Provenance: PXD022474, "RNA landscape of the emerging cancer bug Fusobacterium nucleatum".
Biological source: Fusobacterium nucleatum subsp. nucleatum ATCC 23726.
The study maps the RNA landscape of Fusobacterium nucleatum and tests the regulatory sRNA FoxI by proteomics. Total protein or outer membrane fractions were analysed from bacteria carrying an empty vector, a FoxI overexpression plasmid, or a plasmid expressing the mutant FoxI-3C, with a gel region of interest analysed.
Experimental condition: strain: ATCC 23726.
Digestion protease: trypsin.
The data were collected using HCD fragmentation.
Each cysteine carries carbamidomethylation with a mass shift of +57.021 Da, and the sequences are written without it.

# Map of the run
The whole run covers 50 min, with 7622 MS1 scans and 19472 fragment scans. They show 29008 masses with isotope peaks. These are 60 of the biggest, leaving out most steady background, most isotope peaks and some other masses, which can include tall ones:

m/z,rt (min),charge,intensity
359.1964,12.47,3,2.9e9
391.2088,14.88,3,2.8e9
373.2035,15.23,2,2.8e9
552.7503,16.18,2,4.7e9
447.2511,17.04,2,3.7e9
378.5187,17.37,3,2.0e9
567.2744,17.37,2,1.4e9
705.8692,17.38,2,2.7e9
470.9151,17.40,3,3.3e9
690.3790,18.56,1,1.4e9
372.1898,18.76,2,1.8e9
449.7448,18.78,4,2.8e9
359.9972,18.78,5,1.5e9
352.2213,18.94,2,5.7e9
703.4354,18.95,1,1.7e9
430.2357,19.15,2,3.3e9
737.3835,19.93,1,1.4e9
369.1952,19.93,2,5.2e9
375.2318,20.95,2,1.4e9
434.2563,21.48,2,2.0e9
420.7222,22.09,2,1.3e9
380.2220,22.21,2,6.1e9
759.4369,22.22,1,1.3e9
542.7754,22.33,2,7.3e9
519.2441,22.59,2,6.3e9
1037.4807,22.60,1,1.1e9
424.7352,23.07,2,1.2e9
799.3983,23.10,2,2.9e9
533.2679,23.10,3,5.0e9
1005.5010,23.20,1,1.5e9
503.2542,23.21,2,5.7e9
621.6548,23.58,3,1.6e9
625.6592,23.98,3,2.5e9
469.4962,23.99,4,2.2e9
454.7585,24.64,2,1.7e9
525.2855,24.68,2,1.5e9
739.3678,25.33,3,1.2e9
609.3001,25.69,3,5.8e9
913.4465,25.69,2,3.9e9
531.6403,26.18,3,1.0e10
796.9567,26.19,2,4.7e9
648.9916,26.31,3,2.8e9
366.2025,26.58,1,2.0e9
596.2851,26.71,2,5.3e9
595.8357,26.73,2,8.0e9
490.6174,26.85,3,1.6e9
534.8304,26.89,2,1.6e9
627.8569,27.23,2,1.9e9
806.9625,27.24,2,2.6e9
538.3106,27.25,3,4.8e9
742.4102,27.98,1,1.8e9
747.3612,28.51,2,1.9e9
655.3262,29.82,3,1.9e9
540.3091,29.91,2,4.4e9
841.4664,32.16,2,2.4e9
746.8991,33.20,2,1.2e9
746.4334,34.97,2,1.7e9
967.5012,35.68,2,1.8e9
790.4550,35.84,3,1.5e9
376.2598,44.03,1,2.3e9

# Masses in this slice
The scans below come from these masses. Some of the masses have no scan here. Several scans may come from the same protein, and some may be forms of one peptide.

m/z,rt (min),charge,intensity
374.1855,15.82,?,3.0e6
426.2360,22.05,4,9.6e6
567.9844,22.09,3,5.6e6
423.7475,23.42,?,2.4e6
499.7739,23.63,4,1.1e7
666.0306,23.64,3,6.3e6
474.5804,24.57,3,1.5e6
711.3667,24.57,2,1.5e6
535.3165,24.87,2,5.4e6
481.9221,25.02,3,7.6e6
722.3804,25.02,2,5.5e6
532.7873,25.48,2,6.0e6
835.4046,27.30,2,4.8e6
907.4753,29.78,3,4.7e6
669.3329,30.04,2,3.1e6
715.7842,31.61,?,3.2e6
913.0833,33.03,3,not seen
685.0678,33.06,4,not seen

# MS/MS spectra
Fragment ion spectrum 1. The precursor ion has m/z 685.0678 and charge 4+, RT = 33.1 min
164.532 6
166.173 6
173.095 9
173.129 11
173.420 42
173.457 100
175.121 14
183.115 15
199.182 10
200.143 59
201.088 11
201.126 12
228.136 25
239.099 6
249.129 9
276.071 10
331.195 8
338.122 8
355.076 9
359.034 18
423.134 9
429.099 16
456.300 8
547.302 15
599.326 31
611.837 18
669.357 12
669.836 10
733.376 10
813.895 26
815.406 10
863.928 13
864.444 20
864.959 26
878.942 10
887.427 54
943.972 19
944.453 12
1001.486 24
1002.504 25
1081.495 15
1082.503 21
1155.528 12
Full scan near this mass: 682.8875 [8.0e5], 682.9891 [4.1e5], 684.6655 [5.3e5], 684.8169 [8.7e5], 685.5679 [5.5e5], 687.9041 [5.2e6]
Peak identities: 175.121 (y1), 200.143 (a2), 228.136 (b2), 547.302 (y4), 611.837 (y10^2), 669.357 (y11^2), 813.895 (y13^2), 887.427 (y14^2), 943.972 (y15^2), 1001.486 (y16^2), 1081.495 (y17^2)
Suggested sequence: NLAEFCDIFCEDKVFSVDESRR with an M+1 precursor (0.90)

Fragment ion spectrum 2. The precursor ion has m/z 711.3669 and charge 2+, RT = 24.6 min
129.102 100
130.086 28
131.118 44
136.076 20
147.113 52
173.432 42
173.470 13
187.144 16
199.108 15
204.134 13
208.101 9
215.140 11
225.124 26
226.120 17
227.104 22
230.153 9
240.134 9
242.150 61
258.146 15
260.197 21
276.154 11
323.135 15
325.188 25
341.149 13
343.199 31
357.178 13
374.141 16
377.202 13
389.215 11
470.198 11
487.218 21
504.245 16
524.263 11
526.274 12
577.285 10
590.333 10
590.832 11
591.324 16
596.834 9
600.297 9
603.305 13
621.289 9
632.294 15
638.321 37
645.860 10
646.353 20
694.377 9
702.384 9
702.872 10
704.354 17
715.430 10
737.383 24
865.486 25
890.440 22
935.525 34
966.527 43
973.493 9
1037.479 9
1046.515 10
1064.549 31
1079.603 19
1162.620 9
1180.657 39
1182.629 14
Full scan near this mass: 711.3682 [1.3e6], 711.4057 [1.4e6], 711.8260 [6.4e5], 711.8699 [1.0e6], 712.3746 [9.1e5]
Peak identities: 129.102 (y1-18), 130.086 (y1-17), 136.076 (immonium Y), 147.113 (y1), 260.197 (y2), 341.149 (b3-17), 357.178 (VQE internal), 487.218 (b4), 524.263 (y9-17^2), 596.834 (y10^2), 638.321 (b11^2), 715.430 (y6), 935.525 (y8), 1064.549 (y9)
Suggested sequence: DNKEGYVQEVIK (0.99)

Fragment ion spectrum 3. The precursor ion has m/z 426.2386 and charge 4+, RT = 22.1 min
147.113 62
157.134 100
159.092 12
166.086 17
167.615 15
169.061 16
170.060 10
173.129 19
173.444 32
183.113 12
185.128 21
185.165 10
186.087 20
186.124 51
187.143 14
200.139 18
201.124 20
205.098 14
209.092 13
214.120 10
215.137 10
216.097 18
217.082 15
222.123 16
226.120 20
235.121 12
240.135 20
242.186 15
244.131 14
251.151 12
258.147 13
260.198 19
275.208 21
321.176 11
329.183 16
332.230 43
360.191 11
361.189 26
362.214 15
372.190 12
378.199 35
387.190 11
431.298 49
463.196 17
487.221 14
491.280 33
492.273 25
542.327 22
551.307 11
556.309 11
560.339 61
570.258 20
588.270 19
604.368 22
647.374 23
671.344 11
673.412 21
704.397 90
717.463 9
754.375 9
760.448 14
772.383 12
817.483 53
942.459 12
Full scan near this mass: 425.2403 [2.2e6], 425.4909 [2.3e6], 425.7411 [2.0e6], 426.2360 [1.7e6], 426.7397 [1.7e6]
Peak identities: 147.113 (y1), 157.134 (a2), 185.128 (b2), 240.135 (IGS-18 internal), 258.147 (IGS internal), 275.208 (y2), 332.230 (y3), 372.190 (DKQ internal), 387.190 (DTIG internal), 431.298 (y4), 542.327 (y5-18), 556.309 (b5), 560.339 (y5), 671.344 (b6), 754.375 (b7-18), 760.448 (y7), 772.383 (b7), 817.483 (y8)
Suggested sequence: AIDKQDTIGSIEVGKK (0.99)

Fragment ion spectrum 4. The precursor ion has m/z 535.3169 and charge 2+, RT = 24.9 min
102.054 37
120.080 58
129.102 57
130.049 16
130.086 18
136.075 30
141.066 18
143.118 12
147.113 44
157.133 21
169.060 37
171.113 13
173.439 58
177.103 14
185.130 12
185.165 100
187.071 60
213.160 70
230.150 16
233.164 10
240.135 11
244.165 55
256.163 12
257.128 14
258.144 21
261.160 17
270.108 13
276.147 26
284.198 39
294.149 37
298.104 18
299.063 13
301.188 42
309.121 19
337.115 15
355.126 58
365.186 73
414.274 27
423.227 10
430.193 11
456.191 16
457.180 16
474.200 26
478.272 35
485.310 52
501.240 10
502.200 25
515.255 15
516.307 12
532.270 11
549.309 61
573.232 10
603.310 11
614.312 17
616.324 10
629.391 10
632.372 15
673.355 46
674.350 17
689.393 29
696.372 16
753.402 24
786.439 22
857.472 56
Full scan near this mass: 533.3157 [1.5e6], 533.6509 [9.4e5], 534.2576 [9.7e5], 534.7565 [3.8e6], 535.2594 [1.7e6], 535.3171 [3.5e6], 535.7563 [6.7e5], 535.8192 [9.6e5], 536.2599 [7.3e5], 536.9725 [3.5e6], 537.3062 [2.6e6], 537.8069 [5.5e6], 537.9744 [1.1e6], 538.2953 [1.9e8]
Peak identities: 102.054 (immonium E), 129.102 (y1-18), 130.086 (y1-17), 147.113 (y1), 185.165 (a2), 213.160 (b2), 240.135 (IGS-18 internal), 244.165 (y2), 258.144 (IGS internal), 284.198 (b3), 616.324 (y6), 673.355 (y7), 786.439 (y8), 857.472 (y9)
Suggested sequence: IVAIGSGEVPK (0.99)
Apparently also in the isolation window: EGEGFAIAM[Oxidation]K/2 at m/z 534.76, with 187.071 (b2), 294.149 (y2), 365.186 (y3), 478.272 (y4), 549.309 (y5), 696.372 (y6)

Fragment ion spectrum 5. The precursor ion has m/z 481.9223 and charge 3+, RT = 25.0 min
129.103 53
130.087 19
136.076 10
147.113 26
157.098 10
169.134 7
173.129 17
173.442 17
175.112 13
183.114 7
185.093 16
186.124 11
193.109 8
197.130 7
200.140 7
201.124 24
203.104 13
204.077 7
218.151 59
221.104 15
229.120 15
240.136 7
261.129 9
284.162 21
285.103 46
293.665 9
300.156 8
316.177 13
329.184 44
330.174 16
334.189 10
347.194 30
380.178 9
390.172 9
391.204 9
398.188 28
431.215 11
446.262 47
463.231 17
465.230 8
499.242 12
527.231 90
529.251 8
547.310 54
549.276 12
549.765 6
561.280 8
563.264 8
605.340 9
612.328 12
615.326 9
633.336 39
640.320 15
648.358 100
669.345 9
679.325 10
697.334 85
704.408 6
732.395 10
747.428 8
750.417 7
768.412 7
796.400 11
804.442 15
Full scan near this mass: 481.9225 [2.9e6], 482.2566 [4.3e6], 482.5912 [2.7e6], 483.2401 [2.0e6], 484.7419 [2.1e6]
Peak identities: 129.103 (y1-18), 130.087 (y1-17), 147.113 (y1), 157.098 (GV internal), 185.093 (TT-18 internal), 200.140 (y2-18), 201.124 (y2-17), 203.104 (TT internal), 218.151 (y2), 221.104 (b2-64), 229.120 (VE internal), 261.129 (M[Oxidation]L internal), 285.103 (b2), 300.156 (ELG internal), 329.184 (y3-18), 334.189 (b3-64), 347.194 (y3), 380.178 (b3-18), 390.172 (M[Oxidation]LE internal), 398.188 (b3), 431.215 (TTVE internal), 446.262 (y4), 463.231 (b4-64), 527.231 (b4), 547.310 (y5), 633.336 (b6-64), 640.320 (b5), 648.358 (y6), 669.345 (a6), 679.325 (b6-18), 697.334 (b6), 747.428 (y7), 768.412 (a7), 796.400 (b7), 804.442 (y8)
Suggested sequence: HM[Oxidation]LELGVTTVEAK (0.99)

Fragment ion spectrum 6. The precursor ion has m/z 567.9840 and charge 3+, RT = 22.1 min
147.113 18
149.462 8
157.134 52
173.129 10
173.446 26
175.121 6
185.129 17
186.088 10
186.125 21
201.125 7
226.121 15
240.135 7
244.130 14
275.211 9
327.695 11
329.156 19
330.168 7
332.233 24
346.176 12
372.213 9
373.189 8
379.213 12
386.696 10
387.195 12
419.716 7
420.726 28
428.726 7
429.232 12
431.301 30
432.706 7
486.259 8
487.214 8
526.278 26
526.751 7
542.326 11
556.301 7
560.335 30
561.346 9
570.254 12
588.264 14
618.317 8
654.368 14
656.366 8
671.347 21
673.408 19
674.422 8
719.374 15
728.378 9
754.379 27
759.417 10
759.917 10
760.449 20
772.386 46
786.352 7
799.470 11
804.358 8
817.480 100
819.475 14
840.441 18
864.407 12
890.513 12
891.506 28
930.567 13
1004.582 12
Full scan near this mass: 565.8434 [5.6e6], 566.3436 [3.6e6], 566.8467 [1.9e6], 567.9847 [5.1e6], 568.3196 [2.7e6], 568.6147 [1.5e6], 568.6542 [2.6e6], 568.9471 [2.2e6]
The same neutral mass as scan 3, at another charge and at about the same time. The peaks in common include that scan's b7, y1, y2, y3, y4, y5, y7 and y8.
Peak identities: 147.113 (y1), 157.134 (a2), 173.129 (SI-28 internal), 185.129 (b2), 186.125 (GK internal), 201.125 (SI internal), 244.130 (DK internal), 275.211 (y2), 330.168 (DTI internal), 332.233 (y3), 372.213 (y7-17^2), 386.696 (b7^2), 431.301 (y4), 487.214 (DKQD internal), 542.326 (y5-18), 556.301 (b5), 560.335 (y5), 671.347 (b6), 754.379 (b7-18), 759.417 (y14^2), 759.917 (y14^2 isotope), 760.449 (y7), 772.386 (b7), 799.470 (y8-18), 817.480 (y8), 930.567 (y9)
Suggested sequence: AIDKQDTIGSIEVGKK (0.99)

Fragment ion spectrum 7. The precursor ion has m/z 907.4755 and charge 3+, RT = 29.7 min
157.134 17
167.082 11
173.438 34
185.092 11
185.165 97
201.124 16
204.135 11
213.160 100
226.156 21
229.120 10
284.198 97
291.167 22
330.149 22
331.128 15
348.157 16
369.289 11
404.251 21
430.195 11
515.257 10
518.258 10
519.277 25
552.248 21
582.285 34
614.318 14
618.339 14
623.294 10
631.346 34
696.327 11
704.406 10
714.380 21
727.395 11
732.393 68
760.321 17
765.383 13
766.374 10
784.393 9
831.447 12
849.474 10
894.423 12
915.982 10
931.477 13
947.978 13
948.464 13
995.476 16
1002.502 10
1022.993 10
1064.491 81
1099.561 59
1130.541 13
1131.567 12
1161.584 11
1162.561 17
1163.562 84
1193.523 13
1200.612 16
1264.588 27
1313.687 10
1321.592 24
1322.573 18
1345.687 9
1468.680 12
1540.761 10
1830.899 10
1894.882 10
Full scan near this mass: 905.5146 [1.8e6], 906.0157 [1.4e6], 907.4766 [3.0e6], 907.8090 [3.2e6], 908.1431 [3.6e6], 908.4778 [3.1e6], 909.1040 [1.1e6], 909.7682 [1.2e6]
Peak identities: 185.165 (a2), 201.124 (LS internal), 204.135 (y2), 213.160 (b2), 226.156 (PK internal), 229.120 (EV internal), 284.198 (b3), 291.167 (y3), 331.128 (GSGE internal), 404.251 (y4), 519.277 (y5), 582.285 (y11^2), 618.339 (y6), 631.346 (PKEYL internal), 727.395 (b8), 732.393 (PKEYLT internal), 765.383 (y7), 894.423 (y8), 915.982 (y17-64^2), 931.477 (y9-64), 947.978 (y17^2), 995.476 (y9), 1099.561 (y11-64), 1162.561 (y22^2), 1163.562 (y11), 1200.612 (y12-64), 1540.761 (y14)
Suggested sequence: IVAIGSGEVPKEYLTPATEM[Oxidation]VDLSGK (0.99)

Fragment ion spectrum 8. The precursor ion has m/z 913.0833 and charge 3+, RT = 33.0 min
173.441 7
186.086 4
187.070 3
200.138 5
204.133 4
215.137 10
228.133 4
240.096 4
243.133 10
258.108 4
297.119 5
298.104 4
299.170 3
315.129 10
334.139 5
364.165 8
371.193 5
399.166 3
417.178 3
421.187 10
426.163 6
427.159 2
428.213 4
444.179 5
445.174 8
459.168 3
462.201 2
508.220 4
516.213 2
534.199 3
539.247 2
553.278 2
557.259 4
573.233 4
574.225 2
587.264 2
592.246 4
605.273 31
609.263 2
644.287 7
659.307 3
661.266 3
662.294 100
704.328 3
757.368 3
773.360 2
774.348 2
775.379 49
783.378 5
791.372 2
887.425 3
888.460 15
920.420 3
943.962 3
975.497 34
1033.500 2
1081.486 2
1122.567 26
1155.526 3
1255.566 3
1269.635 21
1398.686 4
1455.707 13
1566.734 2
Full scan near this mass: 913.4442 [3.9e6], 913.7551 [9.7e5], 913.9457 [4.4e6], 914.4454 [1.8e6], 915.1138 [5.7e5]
Peak identities: 200.138 (a2), 228.133 (b2), 299.170 (b3), 428.213 (b4), 887.425 (y14^2), 943.962 (y15^2), 1081.486 (y17^2)
Suggested sequence: NLAEFCDIFCEDKVFSVDESRR with an M+1 precursor (0.80)

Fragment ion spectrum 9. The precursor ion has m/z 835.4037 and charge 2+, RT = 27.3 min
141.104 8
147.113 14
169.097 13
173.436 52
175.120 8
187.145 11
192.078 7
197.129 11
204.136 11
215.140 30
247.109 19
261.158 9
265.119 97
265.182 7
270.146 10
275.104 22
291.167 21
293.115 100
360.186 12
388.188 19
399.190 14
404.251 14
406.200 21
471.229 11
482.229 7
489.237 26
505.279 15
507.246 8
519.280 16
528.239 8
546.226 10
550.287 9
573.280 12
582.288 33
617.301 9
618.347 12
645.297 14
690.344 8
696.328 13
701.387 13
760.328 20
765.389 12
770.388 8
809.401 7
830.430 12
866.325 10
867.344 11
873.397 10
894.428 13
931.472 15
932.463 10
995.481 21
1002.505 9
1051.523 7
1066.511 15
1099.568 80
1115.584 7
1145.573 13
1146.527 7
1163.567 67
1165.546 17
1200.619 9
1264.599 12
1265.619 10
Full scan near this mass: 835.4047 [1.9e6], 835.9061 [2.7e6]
Compared with scan 7, the neutral mass is about 1050.61 Da lighter. Shared peaks include scan 7's y4, y5, y6, y7, y8, y9, y11 and y11^2.
Peak identities: 141.104 (PA-28 internal), 147.113 (y1), 169.097 (PA internal), 187.145 (LT-28 internal), 197.129 (LT-18 internal), 204.136 (y2), 215.140 (LT internal), 265.119 (a2), 270.146 (TPA internal), 275.104 (b2-18), 291.167 (y3), 293.115 (b2), 388.188 (b3-18), 399.190 (PATE internal), 404.251 (y4), 406.200 (b3), 489.237 (b4-18), 507.246 (b4), 519.280 (y5), 546.226 (PATEM[Oxidation] internal), 550.287 (y11-64^2), 573.280 (y11-18^2), 582.288 (y11^2), 618.347 (y6), 645.297 (PATEM[Oxidation]V internal), 701.387 (y7-64), 765.389 (y7), 830.430 (y8-64), 894.428 (y8), 931.472 (y9-64), 995.481 (y9), 1066.511 (y10), 1099.568 (y11-64), 1145.573 (y11-18), 1146.527 (y11-17), 1163.567 (y11), 1200.619 (y12-64), 1264.599 (y12)
Suggested sequence: EYLTPATEM[Oxidation]VDLSGK (0.99)

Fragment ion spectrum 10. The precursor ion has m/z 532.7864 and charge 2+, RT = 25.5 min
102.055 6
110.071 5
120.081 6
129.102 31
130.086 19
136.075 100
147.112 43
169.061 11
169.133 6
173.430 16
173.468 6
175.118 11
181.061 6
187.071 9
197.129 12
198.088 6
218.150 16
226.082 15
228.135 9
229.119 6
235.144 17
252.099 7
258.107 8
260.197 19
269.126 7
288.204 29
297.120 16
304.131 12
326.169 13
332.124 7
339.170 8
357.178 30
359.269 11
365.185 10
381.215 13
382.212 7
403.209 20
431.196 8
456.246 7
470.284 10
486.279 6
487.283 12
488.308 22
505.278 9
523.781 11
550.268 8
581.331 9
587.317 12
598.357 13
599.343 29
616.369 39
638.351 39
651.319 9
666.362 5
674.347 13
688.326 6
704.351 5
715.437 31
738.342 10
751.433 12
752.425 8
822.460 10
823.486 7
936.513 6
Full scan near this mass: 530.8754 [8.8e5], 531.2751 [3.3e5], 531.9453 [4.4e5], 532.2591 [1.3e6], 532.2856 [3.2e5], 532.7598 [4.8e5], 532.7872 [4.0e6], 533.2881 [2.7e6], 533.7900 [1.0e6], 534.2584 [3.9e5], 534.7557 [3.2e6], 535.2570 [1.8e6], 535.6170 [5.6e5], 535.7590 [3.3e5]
Relative to scan 2, the neutral mass is about 357.16 Da lighter. Shared peaks include scan 2's y1, y2 and y6.
Peak identities: 102.055 (a1), 129.102 (y1-18), 130.086 (y1-17), 136.075 (immonium Y), 147.112 (y1), 169.061 (b2-18), 187.071 (b2), 228.135 (VQ internal), 229.119 (EV internal), 258.107 (QE internal), 260.197 (y2), 332.124 (b3-18), 357.178 (VQE internal), 359.269 (y3), 431.196 (b4-18), 456.246 (VQEV internal), 488.308 (y4), 523.781 (precursor-18^2), 598.357 (y5-18), 599.343 (y5-17), 616.369 (y5), 715.437 (y6)
Suggested sequence: EGYVQEVIK (0.99)

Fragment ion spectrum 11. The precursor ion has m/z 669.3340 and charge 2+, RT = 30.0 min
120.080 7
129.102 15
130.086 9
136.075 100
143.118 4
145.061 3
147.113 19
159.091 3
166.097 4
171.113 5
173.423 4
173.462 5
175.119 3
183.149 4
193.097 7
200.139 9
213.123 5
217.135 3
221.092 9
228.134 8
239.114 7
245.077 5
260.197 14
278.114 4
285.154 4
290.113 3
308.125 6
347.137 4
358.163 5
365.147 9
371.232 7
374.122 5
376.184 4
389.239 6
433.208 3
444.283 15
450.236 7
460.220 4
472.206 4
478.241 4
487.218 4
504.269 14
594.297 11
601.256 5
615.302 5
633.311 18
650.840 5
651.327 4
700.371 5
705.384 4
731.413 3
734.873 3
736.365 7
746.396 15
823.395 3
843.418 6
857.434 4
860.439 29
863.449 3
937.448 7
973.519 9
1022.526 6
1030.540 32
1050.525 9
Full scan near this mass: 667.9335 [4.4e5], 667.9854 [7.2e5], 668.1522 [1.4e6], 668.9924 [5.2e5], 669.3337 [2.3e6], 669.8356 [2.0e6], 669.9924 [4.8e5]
Peak identities: 129.102 (y1-18), 130.086 (y1-17), 136.075 (immonium Y), 143.118 (GL-28 internal), 145.061 (b2), 147.113 (y1), 171.113 (GL internal), 193.097 (GY-28 internal), 200.139 (LN-28 internal), 221.092 (GY internal), 228.134 (LN internal), 245.077 (ED internal), 260.197 (y2), 278.114 (GYG internal), 285.154 (GLN internal), 290.113 (b3-18), 308.125 (b3), 347.137 (b4-18), 358.163 (LED internal), 365.147 (b4), 371.232 (y3-18), 374.122 (EDE internal), 389.239 (y3), 460.220 (b5-18), 472.206 (NLED internal), 504.269 (y4), 615.302 (y5-18), 633.311 (y5), 746.396 (y6), 843.418 (y7-17), 860.439 (y7), 973.519 (y8), 1030.540 (y9)
Suggested sequence: SGYGLNLEDELK (0.99)

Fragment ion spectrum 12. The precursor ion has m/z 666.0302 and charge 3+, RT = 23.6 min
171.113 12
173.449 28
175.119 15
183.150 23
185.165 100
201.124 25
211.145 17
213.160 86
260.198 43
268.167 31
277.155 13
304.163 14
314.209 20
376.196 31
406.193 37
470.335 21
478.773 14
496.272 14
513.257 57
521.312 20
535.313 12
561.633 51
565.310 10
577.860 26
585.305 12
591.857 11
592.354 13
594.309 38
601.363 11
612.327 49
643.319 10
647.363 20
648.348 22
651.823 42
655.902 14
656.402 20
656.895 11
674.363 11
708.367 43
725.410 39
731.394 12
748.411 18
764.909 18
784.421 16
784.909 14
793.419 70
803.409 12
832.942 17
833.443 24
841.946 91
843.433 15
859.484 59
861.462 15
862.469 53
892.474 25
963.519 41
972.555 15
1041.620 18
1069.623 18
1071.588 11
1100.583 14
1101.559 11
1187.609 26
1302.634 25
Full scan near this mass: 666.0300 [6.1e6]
Peak identities: 171.113 (GL internal), 175.119 (y1), 185.165 (a2), 201.124 (VT internal), 213.160 (b2), 268.167 (PGL internal), 314.209 (b3), 376.196 (y4), 513.257 (y5), 561.633 (y16^3), 585.305 (y11-18^2), 594.309 (y11^2), 612.327 (y6), 651.823 (y12^2), 708.367 (y13^2), 725.410 (y7), 764.909 (y14^2), 784.421 (y15-18^2), 784.909 (y15-17^2), 793.419 (y15^2), 832.942 (y16-18^2), 833.443 (y16-18^2 isotope), 841.946 (y16^2), 862.469 (y8), 892.474 (y17^2), 963.519 (y9), 1100.583 (y10), 1187.609 (y11), 1302.634 (y12)
Suggested sequence: LVTPGLIDSHTHLVHGGSR (0.99)

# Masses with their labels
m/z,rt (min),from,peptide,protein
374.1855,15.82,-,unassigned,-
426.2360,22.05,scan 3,AIDKQDTIGSIEVGKK,hutI
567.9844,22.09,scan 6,AIDKQDTIGSIEVGKK,hutI
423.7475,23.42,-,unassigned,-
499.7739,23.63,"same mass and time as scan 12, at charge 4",LVTPGLIDSHTHLVHGGSR,hutI
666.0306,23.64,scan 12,LVTPGLIDSHTHLVHGGSR,hutI
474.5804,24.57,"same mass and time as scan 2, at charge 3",DNKEGYVQEVIK,hutI
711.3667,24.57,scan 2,DNKEGYVQEVIK,hutI
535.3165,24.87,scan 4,IVAIGSGEVPK,a variant or close relative of hutI
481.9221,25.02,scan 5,HM[Oxidation]LELGVTTVEAK,hutI
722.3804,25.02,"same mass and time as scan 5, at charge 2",HM[Oxidation]LELGVTTVEAK,hutI
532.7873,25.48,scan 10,EGYVQEVIK,hutI
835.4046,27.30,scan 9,EYLTPATEM[Oxidation]VDLSGK,hutI
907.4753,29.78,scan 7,IVAIGSGEVPKEYLTPATEM[Oxidation]VDLSGK,a variant or close relative of hutI
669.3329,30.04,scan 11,SGYGLNLEDELK,hutI
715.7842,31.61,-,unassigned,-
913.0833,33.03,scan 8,NLAEFCDIFCEDKVFSVDESRR with an M+1 precursor (uncertain),"hutI, if the peptide is right"
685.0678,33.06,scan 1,NLAEFCDIFCEDKVFSVDESRR with an M+1 precursor,hutI

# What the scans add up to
- Scans 1, 2, 3, 4, 5, 6, 7, 9, 10, 11 and 12: 10 peptides of Imidazolonepropionase (hutI, Q8RFG1) or of its close relatives. Scan 8 may belong here too.